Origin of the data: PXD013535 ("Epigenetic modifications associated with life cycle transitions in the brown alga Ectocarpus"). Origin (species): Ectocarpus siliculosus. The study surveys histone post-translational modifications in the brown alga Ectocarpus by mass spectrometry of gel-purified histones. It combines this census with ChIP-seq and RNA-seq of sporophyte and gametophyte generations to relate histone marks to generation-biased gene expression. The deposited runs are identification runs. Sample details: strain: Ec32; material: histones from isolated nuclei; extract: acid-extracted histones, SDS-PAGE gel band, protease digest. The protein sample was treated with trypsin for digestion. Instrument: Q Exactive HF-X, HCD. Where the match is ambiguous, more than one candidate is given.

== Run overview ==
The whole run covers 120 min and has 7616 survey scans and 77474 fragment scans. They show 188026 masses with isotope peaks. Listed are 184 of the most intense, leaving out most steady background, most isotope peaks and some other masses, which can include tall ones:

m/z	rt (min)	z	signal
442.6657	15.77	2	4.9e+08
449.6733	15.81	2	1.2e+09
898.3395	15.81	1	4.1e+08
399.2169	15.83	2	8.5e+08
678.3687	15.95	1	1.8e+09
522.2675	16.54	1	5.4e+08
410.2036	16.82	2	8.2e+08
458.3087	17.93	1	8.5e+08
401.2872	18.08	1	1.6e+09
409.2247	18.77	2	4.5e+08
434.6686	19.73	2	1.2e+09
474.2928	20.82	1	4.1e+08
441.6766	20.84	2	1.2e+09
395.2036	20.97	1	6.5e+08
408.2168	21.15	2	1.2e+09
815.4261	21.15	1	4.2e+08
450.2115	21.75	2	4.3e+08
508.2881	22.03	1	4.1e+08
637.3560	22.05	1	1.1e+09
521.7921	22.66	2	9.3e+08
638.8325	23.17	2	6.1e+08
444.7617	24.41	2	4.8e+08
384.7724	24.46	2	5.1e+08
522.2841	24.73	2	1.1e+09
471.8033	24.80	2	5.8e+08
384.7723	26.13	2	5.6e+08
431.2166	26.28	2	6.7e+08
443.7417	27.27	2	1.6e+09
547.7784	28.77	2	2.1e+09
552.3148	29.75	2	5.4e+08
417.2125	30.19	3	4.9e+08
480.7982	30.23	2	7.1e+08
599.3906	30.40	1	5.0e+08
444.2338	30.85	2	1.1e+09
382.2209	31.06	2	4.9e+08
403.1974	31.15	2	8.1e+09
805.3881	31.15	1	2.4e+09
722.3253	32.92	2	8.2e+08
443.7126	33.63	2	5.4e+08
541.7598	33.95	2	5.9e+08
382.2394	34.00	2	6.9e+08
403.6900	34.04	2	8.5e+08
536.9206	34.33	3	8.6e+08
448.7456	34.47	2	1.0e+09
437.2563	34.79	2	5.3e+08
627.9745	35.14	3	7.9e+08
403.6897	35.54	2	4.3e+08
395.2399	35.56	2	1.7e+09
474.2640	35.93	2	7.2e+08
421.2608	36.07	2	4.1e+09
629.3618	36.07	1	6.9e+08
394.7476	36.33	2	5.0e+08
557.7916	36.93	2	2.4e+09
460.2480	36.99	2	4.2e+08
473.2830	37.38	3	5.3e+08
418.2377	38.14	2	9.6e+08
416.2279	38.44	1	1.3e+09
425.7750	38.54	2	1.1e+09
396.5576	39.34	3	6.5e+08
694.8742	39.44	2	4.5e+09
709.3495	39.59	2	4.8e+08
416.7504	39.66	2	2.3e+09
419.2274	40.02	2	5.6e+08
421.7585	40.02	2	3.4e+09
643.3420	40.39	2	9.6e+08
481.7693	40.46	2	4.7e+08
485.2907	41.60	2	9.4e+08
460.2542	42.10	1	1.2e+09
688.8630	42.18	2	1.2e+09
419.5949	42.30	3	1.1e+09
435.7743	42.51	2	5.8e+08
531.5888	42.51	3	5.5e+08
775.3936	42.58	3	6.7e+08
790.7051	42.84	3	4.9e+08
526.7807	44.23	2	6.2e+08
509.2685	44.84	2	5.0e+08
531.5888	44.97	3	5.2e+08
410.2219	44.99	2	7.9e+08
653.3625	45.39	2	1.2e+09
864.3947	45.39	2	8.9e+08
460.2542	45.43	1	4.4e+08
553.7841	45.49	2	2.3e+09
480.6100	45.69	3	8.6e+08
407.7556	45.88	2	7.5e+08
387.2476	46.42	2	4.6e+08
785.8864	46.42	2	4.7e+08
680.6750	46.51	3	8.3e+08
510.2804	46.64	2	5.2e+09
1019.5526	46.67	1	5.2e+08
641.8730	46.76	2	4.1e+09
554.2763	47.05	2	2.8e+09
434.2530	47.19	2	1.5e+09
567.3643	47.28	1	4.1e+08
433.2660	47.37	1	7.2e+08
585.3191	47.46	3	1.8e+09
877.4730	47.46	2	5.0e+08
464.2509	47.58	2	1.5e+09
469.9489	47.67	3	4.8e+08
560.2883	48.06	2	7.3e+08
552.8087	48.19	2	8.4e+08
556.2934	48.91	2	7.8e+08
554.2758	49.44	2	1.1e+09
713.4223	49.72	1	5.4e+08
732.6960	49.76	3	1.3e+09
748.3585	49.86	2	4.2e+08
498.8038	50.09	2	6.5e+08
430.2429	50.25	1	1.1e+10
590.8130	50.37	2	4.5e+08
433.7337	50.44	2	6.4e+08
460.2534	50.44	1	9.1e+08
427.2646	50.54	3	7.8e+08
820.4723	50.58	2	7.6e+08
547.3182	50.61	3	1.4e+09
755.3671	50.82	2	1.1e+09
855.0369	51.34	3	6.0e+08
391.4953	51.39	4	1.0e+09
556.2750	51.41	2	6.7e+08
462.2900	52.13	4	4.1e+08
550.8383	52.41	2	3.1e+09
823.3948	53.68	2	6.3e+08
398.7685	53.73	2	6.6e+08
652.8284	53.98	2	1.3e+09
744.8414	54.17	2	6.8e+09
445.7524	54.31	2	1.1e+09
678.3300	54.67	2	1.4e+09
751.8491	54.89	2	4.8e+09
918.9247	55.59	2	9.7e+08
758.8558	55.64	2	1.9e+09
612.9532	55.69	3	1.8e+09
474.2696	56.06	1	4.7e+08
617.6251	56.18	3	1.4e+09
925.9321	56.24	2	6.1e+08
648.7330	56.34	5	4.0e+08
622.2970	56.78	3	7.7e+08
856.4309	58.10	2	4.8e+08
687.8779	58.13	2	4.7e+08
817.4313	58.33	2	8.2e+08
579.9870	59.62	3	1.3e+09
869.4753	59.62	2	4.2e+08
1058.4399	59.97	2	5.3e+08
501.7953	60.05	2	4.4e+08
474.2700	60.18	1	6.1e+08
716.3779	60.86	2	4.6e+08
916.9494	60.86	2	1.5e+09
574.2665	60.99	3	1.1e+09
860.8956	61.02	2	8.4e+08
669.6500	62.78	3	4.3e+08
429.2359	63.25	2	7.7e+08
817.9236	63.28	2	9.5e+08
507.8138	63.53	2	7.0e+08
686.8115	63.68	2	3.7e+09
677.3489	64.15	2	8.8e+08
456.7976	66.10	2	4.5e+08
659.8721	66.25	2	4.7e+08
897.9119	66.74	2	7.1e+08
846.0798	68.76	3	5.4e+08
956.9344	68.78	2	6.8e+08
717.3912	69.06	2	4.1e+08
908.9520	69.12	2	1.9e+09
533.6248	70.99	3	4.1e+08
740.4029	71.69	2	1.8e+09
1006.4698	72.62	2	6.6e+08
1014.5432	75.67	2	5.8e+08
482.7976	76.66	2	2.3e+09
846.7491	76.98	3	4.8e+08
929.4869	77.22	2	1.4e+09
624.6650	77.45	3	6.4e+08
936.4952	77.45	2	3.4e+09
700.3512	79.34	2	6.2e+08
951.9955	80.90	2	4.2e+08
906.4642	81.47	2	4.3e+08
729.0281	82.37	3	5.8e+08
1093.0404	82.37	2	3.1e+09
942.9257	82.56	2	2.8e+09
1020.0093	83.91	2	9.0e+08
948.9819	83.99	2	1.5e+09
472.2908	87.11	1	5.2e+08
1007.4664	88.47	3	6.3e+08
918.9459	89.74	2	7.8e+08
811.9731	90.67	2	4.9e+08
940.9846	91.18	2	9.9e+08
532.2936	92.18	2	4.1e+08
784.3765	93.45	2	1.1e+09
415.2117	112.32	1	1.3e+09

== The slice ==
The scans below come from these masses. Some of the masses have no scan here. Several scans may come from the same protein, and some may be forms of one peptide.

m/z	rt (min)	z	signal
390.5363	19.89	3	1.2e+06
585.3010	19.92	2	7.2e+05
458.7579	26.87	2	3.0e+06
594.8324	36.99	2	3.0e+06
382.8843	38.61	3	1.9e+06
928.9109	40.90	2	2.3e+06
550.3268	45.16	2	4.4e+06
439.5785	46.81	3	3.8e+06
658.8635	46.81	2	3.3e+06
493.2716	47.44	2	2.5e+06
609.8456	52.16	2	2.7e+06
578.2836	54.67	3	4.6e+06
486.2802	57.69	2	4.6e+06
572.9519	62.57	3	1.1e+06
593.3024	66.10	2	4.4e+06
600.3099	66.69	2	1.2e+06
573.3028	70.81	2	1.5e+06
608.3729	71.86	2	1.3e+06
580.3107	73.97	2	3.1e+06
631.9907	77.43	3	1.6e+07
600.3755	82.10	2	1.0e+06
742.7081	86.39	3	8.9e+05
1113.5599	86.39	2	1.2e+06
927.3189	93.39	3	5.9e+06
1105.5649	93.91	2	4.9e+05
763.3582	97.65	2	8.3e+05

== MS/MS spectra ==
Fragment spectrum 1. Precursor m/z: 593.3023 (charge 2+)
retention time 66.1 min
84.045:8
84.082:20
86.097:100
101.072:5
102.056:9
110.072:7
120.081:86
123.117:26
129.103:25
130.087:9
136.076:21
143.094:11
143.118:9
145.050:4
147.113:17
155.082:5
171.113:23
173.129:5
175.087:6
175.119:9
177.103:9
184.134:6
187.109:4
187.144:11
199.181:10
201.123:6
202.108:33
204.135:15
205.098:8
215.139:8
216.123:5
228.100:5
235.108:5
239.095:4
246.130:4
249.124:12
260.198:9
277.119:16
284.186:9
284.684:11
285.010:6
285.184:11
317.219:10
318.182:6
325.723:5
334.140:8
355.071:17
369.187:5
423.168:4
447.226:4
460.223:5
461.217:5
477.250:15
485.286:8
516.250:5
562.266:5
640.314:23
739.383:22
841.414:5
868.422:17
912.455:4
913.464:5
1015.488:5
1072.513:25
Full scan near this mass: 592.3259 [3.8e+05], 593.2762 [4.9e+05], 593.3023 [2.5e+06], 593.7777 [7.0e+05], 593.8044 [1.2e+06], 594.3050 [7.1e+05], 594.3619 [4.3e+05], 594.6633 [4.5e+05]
Candidate: IGFEVYC[Carbamidomethyl]IGK
Posterior probability: 99%
Alternative assignments: n/a
Annotated peaks: y1+ at 147.113, y2+ at 204.135, y3+ at 317.219, y4+ at 477.250, y5+ at 640.314, y6+ at 739.383, y7+ at 868.422, y8+ at 1015.488, y9+ at 1072.513, b2+ at 171.113, b3+ at 318.182, b4+ at 447.226, y1-H2O+ at 129.103, y1-NH3+ at 130.087, y2-NH3+ at 187.109, y4-NH3+ at 460.223, a2+ at 143.118, internal GF-CO at 177.103, internal GF at 205.098, internal FE-CO at 249.124, internal FE at 277.119, internal GFE at 334.140, internal VYC[Carbamidomethyl] at 423.168, Imm-E-H2O at 84.045, Imm-K-NH3 at 84.082, Imm-L/I at 86.097, Imm-E at 102.056, Imm-F at 120.081, Imm-Y at 136.076

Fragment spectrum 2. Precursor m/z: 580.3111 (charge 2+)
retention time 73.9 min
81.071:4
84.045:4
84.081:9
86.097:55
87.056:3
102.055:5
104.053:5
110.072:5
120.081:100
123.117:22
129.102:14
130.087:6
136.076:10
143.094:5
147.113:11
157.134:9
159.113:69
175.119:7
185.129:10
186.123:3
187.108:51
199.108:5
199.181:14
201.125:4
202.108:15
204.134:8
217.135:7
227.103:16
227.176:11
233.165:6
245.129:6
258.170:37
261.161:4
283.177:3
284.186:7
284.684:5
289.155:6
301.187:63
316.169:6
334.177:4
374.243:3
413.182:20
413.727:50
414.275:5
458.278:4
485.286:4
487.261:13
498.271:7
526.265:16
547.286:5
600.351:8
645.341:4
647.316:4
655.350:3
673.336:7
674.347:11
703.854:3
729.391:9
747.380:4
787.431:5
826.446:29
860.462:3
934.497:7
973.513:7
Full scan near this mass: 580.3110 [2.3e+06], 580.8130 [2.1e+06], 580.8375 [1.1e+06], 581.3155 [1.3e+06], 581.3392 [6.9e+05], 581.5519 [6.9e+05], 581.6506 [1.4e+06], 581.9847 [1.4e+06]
Candidate: SVFPEWLPGK
Posterior probability: 99%
Alternative assignments: n/a
Annotated peaks: y1+ at 147.113, y2+ at 204.134, y3+ at 301.187, y4+ at 414.275, y5+ at 600.351, y6+ at 729.391, y7+ at 826.446, y7++ at 413.727, y8+ at 973.513, y8++ at 487.261, b2+ at 187.108, b3+ at 334.177, y1-H2O+ at 129.102, y1-NH3+ at 130.087, y2-H2O+ at 186.123, y3-H2O+ at 283.177, b3-H2O+ at 316.169, a2+ at 159.113, internal PE-CO at 199.108, internal FP-CO at 217.135, internal PE at 227.103, internal FP at 245.129, internal PEW at 413.182, internal PEWL at 526.265, Imm-E-H2O at 84.045, Imm-K-NH3 at 84.081, Imm-L/I at 86.097, Imm-E at 102.055, Imm-F at 120.081

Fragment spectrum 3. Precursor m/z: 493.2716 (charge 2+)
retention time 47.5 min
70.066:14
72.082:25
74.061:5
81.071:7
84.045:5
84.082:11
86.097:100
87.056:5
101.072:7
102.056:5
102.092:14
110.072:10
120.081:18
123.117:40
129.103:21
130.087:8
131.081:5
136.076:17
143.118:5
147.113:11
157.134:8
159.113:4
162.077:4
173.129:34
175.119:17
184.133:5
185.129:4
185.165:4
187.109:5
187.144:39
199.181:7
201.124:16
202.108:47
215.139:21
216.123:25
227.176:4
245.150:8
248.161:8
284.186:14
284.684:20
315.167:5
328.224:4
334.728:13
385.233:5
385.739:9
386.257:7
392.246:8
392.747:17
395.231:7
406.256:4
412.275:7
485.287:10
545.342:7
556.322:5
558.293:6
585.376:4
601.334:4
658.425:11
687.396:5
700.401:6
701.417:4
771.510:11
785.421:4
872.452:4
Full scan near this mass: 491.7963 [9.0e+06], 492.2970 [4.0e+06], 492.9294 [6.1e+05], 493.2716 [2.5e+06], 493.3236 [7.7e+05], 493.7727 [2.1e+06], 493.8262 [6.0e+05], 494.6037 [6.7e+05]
Candidate: LSNIYFTK
Posterior probability: 99%
Alternative assignments: n/a
Annotated peaks: y1+ at 147.113, y2+ at 248.161, y3+ at 395.231, y4+ at 558.293, y6+ at 785.421, y7+ at 872.452, b2+ at 201.124, b3+ at 315.167, y1-H2O+ at 129.103, y1-NH3+ at 130.087, a2+ at 173.129, Imm-T at 74.061, Imm-K-NH3 at 84.082, Imm-L/I at 86.097, Imm-N at 87.056, Imm-F at 120.081, Imm-Y at 136.076

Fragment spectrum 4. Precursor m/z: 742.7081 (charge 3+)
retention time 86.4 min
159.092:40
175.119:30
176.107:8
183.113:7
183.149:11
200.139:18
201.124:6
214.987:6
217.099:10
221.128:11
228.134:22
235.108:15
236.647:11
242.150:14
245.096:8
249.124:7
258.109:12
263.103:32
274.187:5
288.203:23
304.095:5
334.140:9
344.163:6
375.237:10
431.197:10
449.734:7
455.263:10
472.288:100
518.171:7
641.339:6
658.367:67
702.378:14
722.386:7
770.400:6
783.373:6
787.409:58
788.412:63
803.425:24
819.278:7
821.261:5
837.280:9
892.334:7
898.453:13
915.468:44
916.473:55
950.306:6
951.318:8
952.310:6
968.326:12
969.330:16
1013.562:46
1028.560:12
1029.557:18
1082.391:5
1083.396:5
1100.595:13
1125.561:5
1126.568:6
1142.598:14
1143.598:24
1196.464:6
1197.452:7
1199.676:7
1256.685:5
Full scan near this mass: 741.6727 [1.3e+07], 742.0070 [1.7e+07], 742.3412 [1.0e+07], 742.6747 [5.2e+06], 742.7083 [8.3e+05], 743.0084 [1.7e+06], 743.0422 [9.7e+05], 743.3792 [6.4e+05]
Candidate: FTSSVFNPM[Oxidation]VSPITGELDLR
Posterior probability: 90%
Alternative assignments: n/a
Annotated peaks: y1+ at 175.119, y2+ at 288.203, y6+ at 702.378, y7+ at 803.425, y9+ at 1013.562, y10+ at 1100.595, y13++ at 722.386, b2+ at 249.124, b7+ at 783.373, y14-H2O++ at 770.400, a2+ at 221.128
Apparently also in the isolation window: FDASDEDGMINLQEWPTVR [z=3] - b2+ at 263.103, y2+ at 274.187, b3+ at 334.140, y3+ at 375.237, y4+ at 472.288, y5+ at 658.367, y6+ at 787.409, y7+ at 915.468, b9+ at 968.326, y8+ at 1028.560, y9+ at 1142.598

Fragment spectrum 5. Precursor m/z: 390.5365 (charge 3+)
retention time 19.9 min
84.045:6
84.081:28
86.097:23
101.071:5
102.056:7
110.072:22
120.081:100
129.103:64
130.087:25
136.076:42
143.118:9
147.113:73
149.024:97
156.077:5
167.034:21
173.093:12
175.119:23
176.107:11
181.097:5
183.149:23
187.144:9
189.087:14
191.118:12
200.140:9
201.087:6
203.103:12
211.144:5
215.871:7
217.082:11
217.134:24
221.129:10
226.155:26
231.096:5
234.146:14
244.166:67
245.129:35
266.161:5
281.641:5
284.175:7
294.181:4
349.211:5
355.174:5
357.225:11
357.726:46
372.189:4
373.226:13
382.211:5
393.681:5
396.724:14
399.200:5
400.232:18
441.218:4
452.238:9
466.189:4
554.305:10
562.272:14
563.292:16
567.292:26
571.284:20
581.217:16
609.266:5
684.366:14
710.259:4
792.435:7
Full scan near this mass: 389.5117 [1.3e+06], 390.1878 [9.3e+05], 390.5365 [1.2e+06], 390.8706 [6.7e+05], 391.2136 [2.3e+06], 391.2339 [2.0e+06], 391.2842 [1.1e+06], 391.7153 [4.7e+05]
Candidate: FTEPKPAHDK
Posterior probability: 90%
Alternative assignments: n/a
Annotated peaks: y1+ at 147.113, y3+ at 399.200, y5+ at 567.292, y7+ at 792.435, y7++ at 396.724, y1-H2O+ at 129.103, y1-NH3+ at 130.087, y8-H2O++ at 452.238, a2+ at 221.129, Imm-E-H2O at 84.045, Imm-K-NH3 at 84.081, Imm-E at 102.056, Imm-H at 110.072, Imm-F at 120.081

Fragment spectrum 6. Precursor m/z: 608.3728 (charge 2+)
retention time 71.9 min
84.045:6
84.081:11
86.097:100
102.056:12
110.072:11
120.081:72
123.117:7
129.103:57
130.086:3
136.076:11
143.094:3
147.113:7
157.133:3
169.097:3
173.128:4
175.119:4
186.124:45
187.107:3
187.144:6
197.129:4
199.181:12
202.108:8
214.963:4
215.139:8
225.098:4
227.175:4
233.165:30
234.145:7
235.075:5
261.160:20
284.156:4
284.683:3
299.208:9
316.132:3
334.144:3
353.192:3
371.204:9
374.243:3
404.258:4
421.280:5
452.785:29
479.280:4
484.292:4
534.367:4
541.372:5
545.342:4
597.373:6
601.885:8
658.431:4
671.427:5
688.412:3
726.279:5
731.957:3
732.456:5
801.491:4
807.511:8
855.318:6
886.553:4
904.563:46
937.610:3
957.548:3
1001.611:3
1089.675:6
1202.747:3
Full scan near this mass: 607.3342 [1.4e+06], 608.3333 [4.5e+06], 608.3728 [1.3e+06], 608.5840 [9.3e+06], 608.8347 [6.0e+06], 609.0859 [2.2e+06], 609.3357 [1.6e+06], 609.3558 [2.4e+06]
Candidate: LTSLLM[Oxidation]PALLK
Posterior probability: 99%
Alternative assignments: n/a
Annotated peaks: y1+ at 147.113, y5+ at 541.372, y6+ at 688.412, y7+ at 801.491, y9+ at 1001.611, b2+ at 215.139, y1-H2O+ at 129.103, y1-NH3+ at 130.086, y9-CH4SO+ at 937.610, b2-H2O+ at 197.129, a2+ at 187.144, internal M[Oxidation]PA at 316.132, Imm-K-NH3 at 84.081, Imm-L/I at 86.097
Apparently also in the isolation window: VSM[Oxidation]YNDEIFIIGKPPILLHSK [z=4] - b2+ at 187.107, y2+ at 234.145, b3+ at 334.144, y3+ at 371.204, y4+ at 484.292, y5+ at 597.373, b6+ at 726.279, y7+ at 807.511, b7+ at 855.318, y8+ at 904.563, y10+ at 1089.675

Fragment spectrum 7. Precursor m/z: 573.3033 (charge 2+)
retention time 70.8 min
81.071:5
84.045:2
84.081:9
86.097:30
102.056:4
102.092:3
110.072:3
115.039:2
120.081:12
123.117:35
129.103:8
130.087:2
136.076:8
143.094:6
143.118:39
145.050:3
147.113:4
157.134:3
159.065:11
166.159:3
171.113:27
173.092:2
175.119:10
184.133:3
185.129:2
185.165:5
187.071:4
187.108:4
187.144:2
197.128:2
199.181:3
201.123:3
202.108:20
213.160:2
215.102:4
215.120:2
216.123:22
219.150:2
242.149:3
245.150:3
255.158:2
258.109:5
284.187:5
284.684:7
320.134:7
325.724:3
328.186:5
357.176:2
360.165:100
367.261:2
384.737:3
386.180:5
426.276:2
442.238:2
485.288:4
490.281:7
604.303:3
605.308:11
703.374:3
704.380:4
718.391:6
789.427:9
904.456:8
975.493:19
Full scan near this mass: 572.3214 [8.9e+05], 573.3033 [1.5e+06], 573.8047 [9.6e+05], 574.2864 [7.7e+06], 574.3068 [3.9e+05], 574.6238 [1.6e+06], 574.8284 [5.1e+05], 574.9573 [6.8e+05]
Candidate: AVADALDMLAR
Posterior probability: 99%
Alternative assignments: n/a
Annotated peaks: y1+ at 175.119, y4+ at 490.281, y5+ at 605.308, y6+ at 718.391, y7+ at 789.427, y8+ at 904.456, y9+ at 975.493, b2+ at 171.113, b3+ at 242.149, b4+ at 357.176, a2+ at 143.118, internal ADA at 258.109, Imm-L/I at 86.097

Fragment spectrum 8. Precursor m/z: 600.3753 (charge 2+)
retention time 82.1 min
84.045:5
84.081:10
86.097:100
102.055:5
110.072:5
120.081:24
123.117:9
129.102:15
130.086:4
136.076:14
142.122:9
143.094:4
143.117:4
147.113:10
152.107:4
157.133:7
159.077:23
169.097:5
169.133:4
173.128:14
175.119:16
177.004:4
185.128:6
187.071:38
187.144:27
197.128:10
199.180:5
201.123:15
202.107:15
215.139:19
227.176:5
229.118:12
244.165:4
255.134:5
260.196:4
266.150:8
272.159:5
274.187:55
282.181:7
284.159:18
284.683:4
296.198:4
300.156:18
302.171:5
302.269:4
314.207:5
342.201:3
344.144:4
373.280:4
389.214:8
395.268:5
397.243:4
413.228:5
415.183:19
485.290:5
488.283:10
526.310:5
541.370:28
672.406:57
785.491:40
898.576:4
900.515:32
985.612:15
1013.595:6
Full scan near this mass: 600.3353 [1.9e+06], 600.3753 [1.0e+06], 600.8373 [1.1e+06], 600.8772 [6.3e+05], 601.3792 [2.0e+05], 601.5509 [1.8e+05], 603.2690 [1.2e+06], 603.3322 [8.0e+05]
Against scan 6, this peptide measures about 15.99 Da lighter. The peaks in common include that scan's b2+, y1+ and y5+. Shifted by that mass: scan 6's y6+ to 672.406, y7+ to 785.491, y9+ to 985.612.
Candidate: LTSLLMPALLK
Posterior probability: 99%
Alternative assignments: n/a
Annotated peaks: y1+ at 147.113, y2+ at 260.196, y3+ at 373.280, y5+ at 541.370, y6+ at 672.406, y7+ at 785.491, y8+ at 898.576, y9+ at 985.612, b2+ at 215.139, b3+ at 302.171, y1-H2O+ at 129.102, y1-NH3+ at 130.086, b2-H2O+ at 197.128, b3-H2O+ at 284.159, b4-H2O+ at 397.243, a2+ at 187.144, internal AL-CO at 157.133, internal PA at 169.097, internal SL-CO at 173.128, internal AL at 185.128, internal LL-CO at 199.180, internal SL at 201.123, internal LL at 227.176, internal PAL at 282.181, internal SLL-H2O at 296.198, internal SLL at 314.207, Imm-K-NH3 at 84.081, Imm-L/I at 86.097
Apparently also in the isolation window: DALDLALVDVR [z=2] - y1+ at 175.119, b2+ at 187.071, y2+ at 274.187, b3+ at 300.156, y3+ at 389.214, b4+ at 415.183, y4+ at 488.283, y8+ at 900.515, y9+ at 1013.595

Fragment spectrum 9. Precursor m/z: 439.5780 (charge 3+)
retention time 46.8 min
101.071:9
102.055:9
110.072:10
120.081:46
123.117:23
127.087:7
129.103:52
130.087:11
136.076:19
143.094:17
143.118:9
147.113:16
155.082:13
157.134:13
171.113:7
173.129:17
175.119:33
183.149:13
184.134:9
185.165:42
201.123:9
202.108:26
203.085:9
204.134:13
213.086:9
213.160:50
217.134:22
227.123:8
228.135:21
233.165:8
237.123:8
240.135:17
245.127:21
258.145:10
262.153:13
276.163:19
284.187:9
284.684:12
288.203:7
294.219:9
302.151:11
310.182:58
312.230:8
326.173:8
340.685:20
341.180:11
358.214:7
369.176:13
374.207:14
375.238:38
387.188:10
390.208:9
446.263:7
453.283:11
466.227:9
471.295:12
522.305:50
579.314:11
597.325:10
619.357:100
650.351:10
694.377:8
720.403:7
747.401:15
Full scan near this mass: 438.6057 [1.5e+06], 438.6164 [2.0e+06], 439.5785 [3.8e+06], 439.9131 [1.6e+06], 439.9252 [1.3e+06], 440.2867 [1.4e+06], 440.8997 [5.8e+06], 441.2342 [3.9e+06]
Candidate: EKEPITPFISR
Posterior probability: 99%
Alternative assignments: n/a
Annotated peaks: y1+ at 175.119, y2+ at 262.153, y3+ at 375.238, y4+ at 522.305, y5+ at 619.357, y5++ at 310.182, y6+ at 720.403, b2+ at 258.145, b3+ at 387.188, b5+ at 597.325, y2-NH3+ at 245.127, b2-H2O+ at 240.135, b3-H2O+ at 369.176, b4-H2O+ at 466.227, b5-H2O+ at 579.314, b6-H2O++ at 340.685, b6-NH3++ at 341.180, a1+ at 102.055, internal IS-CO at 173.129, internal IS at 201.123, internal PFI at 358.214, Imm-F at 120.081

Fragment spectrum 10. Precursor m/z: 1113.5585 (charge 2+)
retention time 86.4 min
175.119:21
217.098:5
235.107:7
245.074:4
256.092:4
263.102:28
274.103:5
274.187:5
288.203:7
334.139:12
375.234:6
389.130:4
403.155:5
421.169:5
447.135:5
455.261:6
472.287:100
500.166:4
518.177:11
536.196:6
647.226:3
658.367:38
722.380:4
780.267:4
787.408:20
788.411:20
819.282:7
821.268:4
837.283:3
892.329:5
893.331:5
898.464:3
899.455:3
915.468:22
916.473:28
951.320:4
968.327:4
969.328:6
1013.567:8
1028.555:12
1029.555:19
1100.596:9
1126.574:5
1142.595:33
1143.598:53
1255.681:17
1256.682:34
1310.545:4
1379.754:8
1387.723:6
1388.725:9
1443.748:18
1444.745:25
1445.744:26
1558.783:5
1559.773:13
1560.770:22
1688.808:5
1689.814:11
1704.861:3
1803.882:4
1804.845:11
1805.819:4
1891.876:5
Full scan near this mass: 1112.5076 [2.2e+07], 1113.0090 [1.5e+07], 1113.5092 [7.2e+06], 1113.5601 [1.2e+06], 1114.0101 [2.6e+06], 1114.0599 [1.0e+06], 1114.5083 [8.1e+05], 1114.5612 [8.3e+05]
Same neutral mass as scan 4, at another charge and at about the same time. Shared peaks include scan 4's y1+, y2+, y9+, y10+ and y13++.
Candidate: FTSSVFNPM[Oxidation]VSPITGELDLR
Posterior probability: 90%
Alternative assignments: n/a
Annotated peaks: y1+ at 175.119, y2+ at 288.203, y9+ at 1013.567, y10+ at 1100.596, y13+ at 1443.748, y13++ at 722.380, y15+ at 1704.861, y13-CH4SO+ at 1379.754, y13+ M+1 at 1444.745, y13+ M+2 at 1445.744
Apparently also in the isolation window: FDASDEDGMINLQEWPTVR [z=2] - b2+ at 263.102, y2+ at 274.187, b3+ at 334.139, y3+ at 375.234, b4+ at 421.169, y4+ at 472.287, b5+ at 536.196, y5+ at 658.367, b7+ at 780.267, y6+ at 787.408, y7+ at 915.468, b9+ at 968.327, y8+ at 1028.555, y9+ at 1142.595, y10+ at 1255.681

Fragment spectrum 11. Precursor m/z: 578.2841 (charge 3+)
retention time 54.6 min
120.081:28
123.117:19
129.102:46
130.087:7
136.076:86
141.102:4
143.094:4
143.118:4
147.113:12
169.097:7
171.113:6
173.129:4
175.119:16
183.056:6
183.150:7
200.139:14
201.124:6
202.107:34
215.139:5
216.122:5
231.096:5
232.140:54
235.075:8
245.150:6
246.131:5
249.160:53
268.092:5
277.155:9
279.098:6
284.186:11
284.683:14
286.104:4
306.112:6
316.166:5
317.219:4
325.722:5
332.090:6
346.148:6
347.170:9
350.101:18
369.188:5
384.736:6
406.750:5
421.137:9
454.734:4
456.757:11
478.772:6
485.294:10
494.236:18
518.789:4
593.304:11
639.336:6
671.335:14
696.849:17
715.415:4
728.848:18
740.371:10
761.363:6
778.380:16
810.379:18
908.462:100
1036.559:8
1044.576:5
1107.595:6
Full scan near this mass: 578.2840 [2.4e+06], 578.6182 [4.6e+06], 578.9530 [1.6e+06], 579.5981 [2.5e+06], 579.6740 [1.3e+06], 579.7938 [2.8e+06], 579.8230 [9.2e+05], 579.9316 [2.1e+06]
Candidate: IYDSM[Oxidation]AKPAFVFDGR
Posterior probability: 99%
Alternative assignments: n/a
Annotated peaks: y1+ at 175.119, y2+ at 232.140, y3+ at 347.170, y4+ at 494.236, y5+ at 593.304, y6+ at 740.371, y8+ at 908.462, y8++ at 454.734, y9+ at 1036.559, y10+ at 1107.595, y12++ at 671.335, y13++ at 728.848, y14++ at 810.379, b2+ at 277.155, y12-CH4SO++ at 639.336, y13-CH4SO++ at 696.849, y14-CH4SO++ at 778.380, a2+ at 249.160, internal PA-CO at 141.102, internal PA at 169.097, internal AK at 200.139, internal SM[Oxidation] at 235.075, internal YD at 279.098, internal SM[Oxidation]A at 306.112, internal PAF at 316.166, internal DSM[Oxidation]-H2O at 332.090, internal DSM[Oxidation] at 350.101, internal DSM[Oxidation]A at 421.137, Imm-F at 120.081, Imm-Y at 136.076

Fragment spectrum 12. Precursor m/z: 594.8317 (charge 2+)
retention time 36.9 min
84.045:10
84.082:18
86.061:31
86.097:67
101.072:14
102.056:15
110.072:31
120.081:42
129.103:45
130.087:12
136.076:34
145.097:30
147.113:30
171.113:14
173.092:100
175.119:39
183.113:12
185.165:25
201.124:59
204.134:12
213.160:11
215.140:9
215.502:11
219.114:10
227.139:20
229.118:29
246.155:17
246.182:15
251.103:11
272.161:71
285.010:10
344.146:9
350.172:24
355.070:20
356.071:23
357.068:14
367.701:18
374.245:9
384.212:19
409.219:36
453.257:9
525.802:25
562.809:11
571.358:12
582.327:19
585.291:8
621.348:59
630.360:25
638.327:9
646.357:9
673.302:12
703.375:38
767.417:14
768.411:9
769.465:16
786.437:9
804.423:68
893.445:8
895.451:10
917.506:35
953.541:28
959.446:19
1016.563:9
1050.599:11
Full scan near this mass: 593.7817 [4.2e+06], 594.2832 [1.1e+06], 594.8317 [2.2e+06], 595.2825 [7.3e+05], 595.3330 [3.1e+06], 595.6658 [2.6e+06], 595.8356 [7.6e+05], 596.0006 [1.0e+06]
Candidate: TAVITGGNTGLGK
Posterior probability: 99%
Alternative assignments: n/a
Annotated peaks: y1+ at 147.113, y2+ at 204.134, y7+ at 646.357, y8+ at 703.375, y9+ at 804.423, y10+ at 917.506, b2+ at 173.092, b3+ at 272.161, y1-H2O+ at 129.103, y1-NH3+ at 130.087, b7-H2O+ at 582.327, a2+ at 145.097, Imm-K-NH3 at 84.082, Imm-L/I at 86.097

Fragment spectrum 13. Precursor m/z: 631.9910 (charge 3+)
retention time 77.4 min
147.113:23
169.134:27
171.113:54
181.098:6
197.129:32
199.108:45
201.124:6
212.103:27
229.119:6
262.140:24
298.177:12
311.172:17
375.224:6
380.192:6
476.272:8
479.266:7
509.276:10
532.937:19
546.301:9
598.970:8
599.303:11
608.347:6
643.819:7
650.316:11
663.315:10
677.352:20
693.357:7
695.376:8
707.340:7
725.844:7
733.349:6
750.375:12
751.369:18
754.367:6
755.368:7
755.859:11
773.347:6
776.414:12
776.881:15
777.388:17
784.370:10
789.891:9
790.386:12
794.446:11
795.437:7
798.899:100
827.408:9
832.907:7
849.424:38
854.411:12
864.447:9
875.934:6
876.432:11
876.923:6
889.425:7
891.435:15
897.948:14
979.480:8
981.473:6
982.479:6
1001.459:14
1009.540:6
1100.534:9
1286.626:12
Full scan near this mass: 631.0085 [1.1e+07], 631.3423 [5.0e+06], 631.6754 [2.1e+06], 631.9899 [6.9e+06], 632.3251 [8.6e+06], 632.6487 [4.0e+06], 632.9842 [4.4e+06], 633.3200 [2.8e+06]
Candidate: VGAM[Oxidation]PLDLASLDSVGSFAK
Posterior probability: 50%
Alternative assignments: n/a
Annotated peaks: y1+ at 147.113, y5+ at 509.276, y6+ at 608.347, y7+ at 695.376, y18++ at 897.948, y18+++ at 598.970, b13+ at 1286.626, y2-NH3+ at 201.124, y7-H2O+ at 677.352, y18-NH3++ at 889.425, b4-CH4SO+ at 311.172, y18+++ M+1 at 599.303

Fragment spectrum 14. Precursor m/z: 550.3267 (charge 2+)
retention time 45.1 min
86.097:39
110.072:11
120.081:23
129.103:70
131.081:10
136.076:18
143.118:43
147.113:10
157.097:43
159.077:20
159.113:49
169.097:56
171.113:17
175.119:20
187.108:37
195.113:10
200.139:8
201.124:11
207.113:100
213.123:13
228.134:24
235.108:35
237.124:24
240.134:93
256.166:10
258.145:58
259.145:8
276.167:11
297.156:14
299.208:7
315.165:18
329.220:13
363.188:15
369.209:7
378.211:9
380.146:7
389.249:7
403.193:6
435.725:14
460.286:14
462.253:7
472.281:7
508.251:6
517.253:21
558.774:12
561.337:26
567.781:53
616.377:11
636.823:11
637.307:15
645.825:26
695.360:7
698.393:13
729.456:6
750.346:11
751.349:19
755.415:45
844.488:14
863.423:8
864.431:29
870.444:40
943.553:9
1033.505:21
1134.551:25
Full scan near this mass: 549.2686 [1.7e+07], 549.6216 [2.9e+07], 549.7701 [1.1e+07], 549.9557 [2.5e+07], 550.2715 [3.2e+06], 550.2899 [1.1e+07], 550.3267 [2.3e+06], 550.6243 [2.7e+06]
Candidate: GVVDIEALRK
Posterior probability: 99%
Alternative assignments: n/a
Annotated peaks: y1+ at 147.113, y5+ at 616.377, y6+ at 729.456, y7+ at 844.488, y8+ at 943.553, y8++ at 472.281, b2+ at 157.097, b3+ at 256.166, a2+ at 129.103, Imm-L/I at 86.097

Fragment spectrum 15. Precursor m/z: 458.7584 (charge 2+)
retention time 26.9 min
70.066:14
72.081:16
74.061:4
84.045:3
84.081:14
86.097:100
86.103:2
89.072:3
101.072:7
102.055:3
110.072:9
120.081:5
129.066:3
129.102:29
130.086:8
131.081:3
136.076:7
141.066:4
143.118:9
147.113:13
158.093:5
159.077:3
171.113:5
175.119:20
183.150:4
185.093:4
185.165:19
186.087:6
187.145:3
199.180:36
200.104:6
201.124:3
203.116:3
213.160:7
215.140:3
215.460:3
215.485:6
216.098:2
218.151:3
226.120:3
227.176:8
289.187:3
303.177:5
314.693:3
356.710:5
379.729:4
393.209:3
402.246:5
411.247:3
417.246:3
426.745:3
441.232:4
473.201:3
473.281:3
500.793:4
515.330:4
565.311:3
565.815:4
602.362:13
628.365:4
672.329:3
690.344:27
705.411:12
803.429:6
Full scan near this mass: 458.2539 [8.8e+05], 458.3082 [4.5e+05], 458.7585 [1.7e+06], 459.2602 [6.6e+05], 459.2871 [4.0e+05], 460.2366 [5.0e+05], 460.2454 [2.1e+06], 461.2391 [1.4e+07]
Candidate: ILGTDQAAK
Posterior probability: 99%
Alternative assignments: n/a
Annotated peaks: y1+ at 147.113, y2+ at 218.151, y3+ at 289.187, y4+ at 417.246, y7+ at 690.344, y8+ at 803.429, b2+ at 227.176, y1-H2O+ at 129.102, y1-NH3+ at 130.086, y2-NH3+ at 201.124, y7-H2O+ at 672.329, y8-H2O++ at 393.209, a2+ at 199.180, internal GT-CO at 131.081, internal GT-H2O at 141.066, internal LG-CO at 143.118, internal GT at 159.077, internal LG at 171.113, internal QA at 200.104, Imm-T at 74.061, Imm-Q-NH3 at 84.045, Imm-K-NH3 at 84.081, Imm-L/I at 86.097, Imm-Q at 101.072

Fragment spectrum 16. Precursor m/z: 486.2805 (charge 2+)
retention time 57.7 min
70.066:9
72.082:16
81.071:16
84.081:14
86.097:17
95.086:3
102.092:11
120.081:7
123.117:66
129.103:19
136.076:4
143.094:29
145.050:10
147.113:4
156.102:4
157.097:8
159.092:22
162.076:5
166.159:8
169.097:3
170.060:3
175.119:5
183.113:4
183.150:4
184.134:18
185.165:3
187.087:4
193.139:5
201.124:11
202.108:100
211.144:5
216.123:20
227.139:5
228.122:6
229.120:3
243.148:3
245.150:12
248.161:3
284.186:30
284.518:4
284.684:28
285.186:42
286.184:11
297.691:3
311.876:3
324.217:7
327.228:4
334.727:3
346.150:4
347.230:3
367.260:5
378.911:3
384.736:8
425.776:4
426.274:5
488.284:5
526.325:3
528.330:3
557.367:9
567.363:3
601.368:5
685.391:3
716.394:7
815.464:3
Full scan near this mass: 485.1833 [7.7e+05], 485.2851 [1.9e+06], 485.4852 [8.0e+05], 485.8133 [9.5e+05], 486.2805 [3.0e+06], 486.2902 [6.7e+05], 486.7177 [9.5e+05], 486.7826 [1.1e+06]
Compared with scan 14, this peptide measures about 128.09 Da lighter. Shared peaks include that scan's b2+. Shifted by that mass: scan 14's y5+ to 488.284 (y4+ here), y6+ to 601.368 (y5+ here), y7+ to 716.394 (y6+ here), y8+ to 815.464 (y7+ here).
Candidate: GVVDIEALR
Posterior probability: 90%
Alternative assignments: n/a
Annotated peaks: y1+ at 175.119, y4+ at 488.284, y5+ at 601.368, y6+ at 716.394, y7+ at 815.464, b2+ at 157.097, a2+ at 129.103, Imm-V at 72.082, Imm-L/I at 86.097

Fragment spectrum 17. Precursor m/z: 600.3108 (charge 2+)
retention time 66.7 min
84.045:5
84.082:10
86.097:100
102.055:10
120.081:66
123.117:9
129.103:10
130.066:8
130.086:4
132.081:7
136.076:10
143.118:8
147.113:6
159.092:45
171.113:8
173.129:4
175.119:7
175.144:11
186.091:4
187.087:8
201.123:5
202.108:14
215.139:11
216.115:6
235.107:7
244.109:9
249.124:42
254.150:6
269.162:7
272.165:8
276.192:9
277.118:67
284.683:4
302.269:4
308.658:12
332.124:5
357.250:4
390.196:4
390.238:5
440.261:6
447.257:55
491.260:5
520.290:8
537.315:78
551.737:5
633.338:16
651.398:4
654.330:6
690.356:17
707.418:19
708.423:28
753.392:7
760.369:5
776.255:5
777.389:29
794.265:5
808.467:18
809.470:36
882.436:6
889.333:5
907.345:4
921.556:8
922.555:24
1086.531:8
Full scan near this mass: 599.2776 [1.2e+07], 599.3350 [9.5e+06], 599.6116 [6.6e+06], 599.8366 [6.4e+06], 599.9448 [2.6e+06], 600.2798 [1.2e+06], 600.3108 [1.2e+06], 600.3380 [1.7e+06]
Compared with scan 1, this peptide measures about 14.02 Da heavier. Recurring here: that scan's b2+ and y1+. Moved by the same mass: that scan's y4+ to 491.260, y5+ to 654.330, y6+ to 753.392, y7+ to 882.436, y9+ to 1086.531.
Candidate: IGFEVYC[Propionamide]IGK
Posterior probability: 70%
Alternative assignments: n/a
Annotated peaks: y1+ at 147.113, y4+ at 491.260, y5+ at 654.330, y6+ at 753.392, y7+ at 882.436, y9+ at 1086.531, b2+ at 171.113, y1-H2O+ at 129.103, y1-NH3+ at 130.086, a2+ at 143.118, Imm-E-H2O at 84.045, Imm-K-NH3 at 84.082, Imm-L/I at 86.097, Imm-E at 102.055, Imm-F at 120.081, Imm-Y at 136.076

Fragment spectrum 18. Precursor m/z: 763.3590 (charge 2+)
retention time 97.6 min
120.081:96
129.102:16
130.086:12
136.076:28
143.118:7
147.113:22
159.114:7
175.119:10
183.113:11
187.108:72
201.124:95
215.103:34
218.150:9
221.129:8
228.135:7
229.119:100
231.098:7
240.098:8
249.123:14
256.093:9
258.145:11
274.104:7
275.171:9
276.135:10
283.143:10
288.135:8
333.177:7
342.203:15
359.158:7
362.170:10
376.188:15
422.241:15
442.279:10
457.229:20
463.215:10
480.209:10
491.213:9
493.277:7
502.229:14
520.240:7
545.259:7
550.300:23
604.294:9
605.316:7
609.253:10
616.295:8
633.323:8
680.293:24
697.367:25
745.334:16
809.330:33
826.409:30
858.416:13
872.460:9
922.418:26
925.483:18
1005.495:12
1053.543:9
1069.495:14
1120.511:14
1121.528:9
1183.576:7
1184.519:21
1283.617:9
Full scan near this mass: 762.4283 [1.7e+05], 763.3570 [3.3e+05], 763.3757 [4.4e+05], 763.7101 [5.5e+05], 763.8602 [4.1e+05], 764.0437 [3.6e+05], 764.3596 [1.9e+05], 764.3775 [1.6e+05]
Candidate: DLLDFLEAEM[Oxidation]DAK
Posterior probability: 99%
Alternative assignments: n/a
Annotated peaks: y1+ at 147.113, y2+ at 218.150, y3+ at 333.177, y4+ at 480.209, y5+ at 609.253, y6+ at 680.293, y7+ at 809.330, y8+ at 922.418, y9+ at 1069.495, y10+ at 1184.519, b2+ at 229.119, b3+ at 342.203, b4+ at 457.229, b5+ at 604.294, y1-H2O+ at 129.102, y1-NH3+ at 130.086, y5-CH4SO+ at 545.259, y6-CH4SO+ at 616.295, y7-CH4SO+ at 745.334, y8-CH4SO+ at 858.416, y10-CH4SO+ at 1120.511, a2+ at 201.124, internal LDF at 376.188, Imm-F at 120.081
Apparently also in the isolation window: DVFTGIGSEVTEQVEFGAFQK [z=3] - b2+ at 215.103, y2+ at 275.171, b3+ at 362.170, y3+ at 422.241, y4+ at 493.277, b5+ at 520.240, y5+ at 550.300, b6+ at 633.323, y6+ at 697.367, y7+ at 826.409, y8+ at 925.483, b10+ at 1005.495, y9+ at 1053.543

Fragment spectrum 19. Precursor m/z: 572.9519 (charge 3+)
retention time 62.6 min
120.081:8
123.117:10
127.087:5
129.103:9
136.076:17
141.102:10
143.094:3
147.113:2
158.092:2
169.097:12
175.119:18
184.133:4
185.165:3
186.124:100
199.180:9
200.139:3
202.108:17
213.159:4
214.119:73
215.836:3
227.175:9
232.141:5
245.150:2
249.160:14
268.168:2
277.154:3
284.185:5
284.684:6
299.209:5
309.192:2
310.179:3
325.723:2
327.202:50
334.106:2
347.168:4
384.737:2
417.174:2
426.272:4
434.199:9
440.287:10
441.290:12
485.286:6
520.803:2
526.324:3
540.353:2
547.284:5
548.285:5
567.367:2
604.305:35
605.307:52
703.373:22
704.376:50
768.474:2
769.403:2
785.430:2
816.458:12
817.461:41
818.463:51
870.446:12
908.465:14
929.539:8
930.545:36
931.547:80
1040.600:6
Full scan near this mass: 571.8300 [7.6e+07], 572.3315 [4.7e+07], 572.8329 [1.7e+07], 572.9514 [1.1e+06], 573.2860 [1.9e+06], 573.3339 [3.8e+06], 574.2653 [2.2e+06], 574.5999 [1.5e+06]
Relative to scan 11, this peptide measures about 16.00 Da lighter. Shared peaks include scan 11's b2+, y1+, y2+, y3+ and y8+.
Candidate: IYDSMAKPAFVFDGR
Posterior probability: 90%
Alternative assignments: n/a
Annotated peaks: y1+ at 175.119, y2+ at 232.141, y3+ at 347.168, y8+ at 908.465, b2+ at 277.154, y1-NH3+ at 158.092, a2+ at 249.160, Imm-F at 120.081, Imm-Y at 136.076
Apparently also in the isolation window: NVLLVGLSGDR [z=2] - b2+ at 214.119, b3+ at 327.202, y4+ at 434.199, b4+ at 440.287, y5+ at 547.284, y6+ at 604.305, y7+ at 703.373, y8+ at 816.458, y9+ at 929.539

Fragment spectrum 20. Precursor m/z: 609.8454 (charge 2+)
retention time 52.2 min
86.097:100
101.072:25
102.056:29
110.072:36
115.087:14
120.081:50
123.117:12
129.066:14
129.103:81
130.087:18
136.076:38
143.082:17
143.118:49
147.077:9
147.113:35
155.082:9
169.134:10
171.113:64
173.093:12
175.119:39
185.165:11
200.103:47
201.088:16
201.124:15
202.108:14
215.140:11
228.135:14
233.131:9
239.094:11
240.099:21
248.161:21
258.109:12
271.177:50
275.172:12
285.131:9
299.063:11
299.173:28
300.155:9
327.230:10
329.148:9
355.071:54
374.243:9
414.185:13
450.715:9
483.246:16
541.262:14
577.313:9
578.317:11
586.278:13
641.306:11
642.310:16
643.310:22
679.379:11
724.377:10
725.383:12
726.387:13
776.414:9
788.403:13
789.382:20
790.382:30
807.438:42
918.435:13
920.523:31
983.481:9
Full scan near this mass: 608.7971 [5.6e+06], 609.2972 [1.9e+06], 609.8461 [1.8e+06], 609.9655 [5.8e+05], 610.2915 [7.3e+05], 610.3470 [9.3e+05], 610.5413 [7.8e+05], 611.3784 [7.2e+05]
Candidate: AAGVLGAGTFVQK
Posterior probability: 99%
Alternative assignments: n/a
Annotated peaks: y1+ at 147.113, y2+ at 275.172, y3+ at 374.243, y6+ at 679.379, y8+ at 807.438, y9+ at 920.523, b2+ at 143.082, b3+ at 200.103, b4+ at 299.173, y1-H2O+ at 129.103, y1-NH3+ at 130.087, a2+ at 115.087, a4+ at 271.177, internal AGV at 228.135, Imm-L/I at 86.097, Imm-Q at 101.072, Imm-F at 120.081

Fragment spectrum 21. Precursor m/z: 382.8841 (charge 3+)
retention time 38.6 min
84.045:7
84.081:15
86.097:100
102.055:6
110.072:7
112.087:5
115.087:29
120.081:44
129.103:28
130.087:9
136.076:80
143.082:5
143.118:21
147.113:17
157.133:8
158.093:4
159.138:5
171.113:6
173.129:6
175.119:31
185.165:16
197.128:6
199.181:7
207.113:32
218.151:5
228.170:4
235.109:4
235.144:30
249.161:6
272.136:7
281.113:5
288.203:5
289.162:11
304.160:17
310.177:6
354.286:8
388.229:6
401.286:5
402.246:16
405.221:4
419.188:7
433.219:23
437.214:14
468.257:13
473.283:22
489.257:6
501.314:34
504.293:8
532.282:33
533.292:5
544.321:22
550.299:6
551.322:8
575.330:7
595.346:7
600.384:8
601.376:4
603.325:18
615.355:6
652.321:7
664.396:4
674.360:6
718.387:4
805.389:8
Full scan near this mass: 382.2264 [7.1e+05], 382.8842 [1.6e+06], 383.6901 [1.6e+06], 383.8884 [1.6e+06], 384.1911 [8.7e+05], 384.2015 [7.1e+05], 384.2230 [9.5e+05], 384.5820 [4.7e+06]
Candidate: RFEVAAAINR
Posterior probability: 99%
Alternative assignments: n/a
Annotated peaks: y1+ at 175.119, y2+ at 289.162, y3+ at 402.246, y4+ at 473.283, y5+ at 544.321, y6+ at 615.355, b3+ at 433.219, b4+ at 532.282, b5+ at 603.325, b6+ at 674.360, y1-NH3+ at 158.093, y2-NH3+ at 272.136, a3+ at 405.221, a4+ at 504.293, a5+ at 575.330, Imm-E-H2O at 84.045, Imm-L/I at 86.097, Imm-E at 102.055, Imm-R-NH3 at 112.087, Imm-F at 120.081

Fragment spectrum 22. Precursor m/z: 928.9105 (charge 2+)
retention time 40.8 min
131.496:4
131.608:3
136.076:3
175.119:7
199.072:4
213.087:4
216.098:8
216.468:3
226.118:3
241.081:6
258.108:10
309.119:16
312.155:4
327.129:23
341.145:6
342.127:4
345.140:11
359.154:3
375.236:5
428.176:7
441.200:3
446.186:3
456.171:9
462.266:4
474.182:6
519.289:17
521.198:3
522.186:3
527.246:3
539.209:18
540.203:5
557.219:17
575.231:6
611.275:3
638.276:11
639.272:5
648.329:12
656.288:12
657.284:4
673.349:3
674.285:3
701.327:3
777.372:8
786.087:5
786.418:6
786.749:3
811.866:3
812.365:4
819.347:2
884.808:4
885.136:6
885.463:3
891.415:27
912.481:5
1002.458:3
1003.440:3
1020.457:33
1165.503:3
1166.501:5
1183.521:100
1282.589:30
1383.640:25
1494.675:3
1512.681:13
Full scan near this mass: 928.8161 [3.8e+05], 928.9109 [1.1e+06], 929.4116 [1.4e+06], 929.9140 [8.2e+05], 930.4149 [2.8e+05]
Candidate: ESQETVYENEEGSSLR
Posterior probability: 99%
Alternative assignments: n/a
Annotated peaks: y1+ at 175.119, y3+ at 375.236, y4+ at 462.266, y5+ at 519.289, y6+ at 648.329, y7+ at 777.372, y8+ at 891.415, y9+ at 1020.457, y10+ at 1183.521, y11+ at 1282.589, y12+ at 1383.640, y13+ at 1512.681, b3+ at 345.140, b4+ at 474.182, b5+ at 575.231, y9-NH3+ at 1003.440, y10-H2O+ at 1165.503, y10-NH3+ at 1166.501, y13-H2O+ at 1494.675, y14-H2O++ at 811.866, y14-NH3++ at 812.365, b2-H2O+ at 199.072, b3-H2O+ at 327.129, b4-H2O+ at 456.171, b5-H2O+ at 557.219, b6-H2O+ at 656.288, b7-H2O+ at 819.347, a4+ at 446.186, internal SQ at 216.098, internal QE at 258.108, internal QET-H2O at 341.145, internal QET at 359.154, Imm-Y at 136.076

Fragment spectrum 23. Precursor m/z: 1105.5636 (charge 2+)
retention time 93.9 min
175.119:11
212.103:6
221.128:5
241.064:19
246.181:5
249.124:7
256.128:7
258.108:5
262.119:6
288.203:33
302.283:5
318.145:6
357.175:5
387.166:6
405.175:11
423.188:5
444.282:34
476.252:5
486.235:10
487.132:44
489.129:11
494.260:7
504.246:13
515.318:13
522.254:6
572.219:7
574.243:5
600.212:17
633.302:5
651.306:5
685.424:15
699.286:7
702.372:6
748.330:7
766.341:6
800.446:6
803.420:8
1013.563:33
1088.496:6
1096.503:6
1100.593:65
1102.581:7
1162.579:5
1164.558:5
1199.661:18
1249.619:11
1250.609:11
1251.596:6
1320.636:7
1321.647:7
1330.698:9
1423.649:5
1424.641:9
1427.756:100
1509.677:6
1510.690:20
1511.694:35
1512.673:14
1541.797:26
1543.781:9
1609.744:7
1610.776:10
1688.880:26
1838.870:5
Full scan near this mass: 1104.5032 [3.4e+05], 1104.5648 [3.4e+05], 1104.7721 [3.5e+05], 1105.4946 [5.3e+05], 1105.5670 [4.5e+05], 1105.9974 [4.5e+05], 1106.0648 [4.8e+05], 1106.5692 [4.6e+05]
Against scan 10, this peptide measures about 15.99 Da lighter. The peaks in common include that scan's y1+, y2+, y9+ and y10+. Moved by the same mass: that scan's y13+ to 1427.756, y15+ to 1688.880.
Candidate: FTSSVFNPMVSPITGELDLR
Posterior probability: 99%
Alternative assignments: n/a
Annotated peaks: y1+ at 175.119, y2+ at 288.203, y6+ at 702.372, y7+ at 803.420, y9+ at 1013.563, y10+ at 1100.593, y11+ at 1199.661, y12+ at 1330.698, y13+ at 1427.756, y14+ at 1541.797, y15+ at 1688.880, b2+ at 249.124, b4+ at 423.188, b5+ at 522.254, b3-H2O+ at 318.145, b4-H2O+ at 405.175, b5-H2O+ at 504.246, b7-NH3+ at 766.341, a2+ at 221.128, a5+ at 494.260, internal NP at 212.103, internal FN at 262.119

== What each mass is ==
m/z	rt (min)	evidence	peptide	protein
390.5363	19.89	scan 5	FTEPKPAHDK	UBC core domain-containing protein (D8LK51)
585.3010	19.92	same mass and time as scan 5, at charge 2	FTEPKPAHDK	UBC core domain-containing protein (D8LK51)
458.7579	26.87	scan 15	ILGTDQAAK	UBC core domain-containing protein (D8LK51)
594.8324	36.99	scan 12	TAVITGGNTGLGK	Uncharacterized protein (D7FVW4)
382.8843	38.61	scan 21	RFEVAAAINR	Predicted ATPase of the ABC class (D7FUV6)
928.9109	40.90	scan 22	ESQETVYENEEGSSLR	UBC core domain-containing protein (D8LK51)
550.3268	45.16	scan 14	GVVDIEALRK	UGD
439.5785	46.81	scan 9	EKEPITPFISR	Predicted ATPase of the ABC class (D7FUV6)
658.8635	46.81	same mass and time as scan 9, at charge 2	EKEPITPFISR	Predicted ATPase of the ABC class (D7FUV6)
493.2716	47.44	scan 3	LSNIYFTK	Uncharacterized protein (D7FVW4)
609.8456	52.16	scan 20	AAGVLGAGTFVQK	Uncharacterized protein (D7FVW4)
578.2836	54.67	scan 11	IYDSM[Oxidation]AKPAFVFDGR	UGD
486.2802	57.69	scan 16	GVVDIEALR	UGD
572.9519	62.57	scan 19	IYDSMAKPAFVFDGR	UGD
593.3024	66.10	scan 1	IGFEVYC[Carbamidomethyl]IGK	UGD
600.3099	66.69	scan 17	IGFEVYC[Propionamide]IGK (uncertain)	UGD, if the peptide is right
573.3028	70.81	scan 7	AVADALDMLAR	Predicted ATPase of the ABC class (D7FUV6)
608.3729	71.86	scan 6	LTSLLM[Oxidation]PALLK	Uncharacterized protein (D7FVW4)
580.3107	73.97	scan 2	SVFPEWLPGK	UBC core domain-containing protein (D8LK51)
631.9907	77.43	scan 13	VGAM[Oxidation]PLDLASLDSVGSFAK (only a guess)	Uncharacterized protein (D7FVW4), if the peptide is right
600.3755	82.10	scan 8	LTSLLMPALLK	Uncharacterized protein (D7FVW4)
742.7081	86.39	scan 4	FTSSVFNPM[Oxidation]VSPITGELDLR	UBC core domain-containing protein (D8LK51)
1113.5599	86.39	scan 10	FTSSVFNPM[Oxidation]VSPITGELDLR	UBC core domain-containing protein (D8LK51)
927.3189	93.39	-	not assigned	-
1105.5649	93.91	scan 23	FTSSVFNPMVSPITGELDLR	UBC core domain-containing protein (D8LK51)
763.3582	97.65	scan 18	DLLDFLEAEM[Oxidation]DAK	Predicted ATPase of the ABC class (D7FUV6)

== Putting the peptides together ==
- Scans 1, 11, 14, 16 and 19: 4 peptides of UDP-glucose 6-dehydrogenase (UGD, D7FGR7). These scans cover residues 421-455 of its 466 residues. Scan 17 may belong here too.
- Scans 2, 4, 5, 10, 15, 22 and 23: 5 peptides of UBC core domain-containing protein (Esi_0028_0157, D8LK51). These scans cover residues 81-110, 160-185 and 190-198 of its 235 residues.
- Scans 3, 6, 8, 12 and 20: 4 peptides of Uncharacterized protein (Esi_0003_0072, D7FVW4). These scans cover residues 85-97, 115-127, 229-239 and 283-290 of its 408 residues. Scan 13 may belong here too.
- Scans 7, 9, 18 and 21: 4 peptides of Predicted ATPase of the ABC class (Esi_0280_0006, D7FUV6). These scans cover residues 68-78, 194-204, 215-227 and 246-255 of its 265 residues.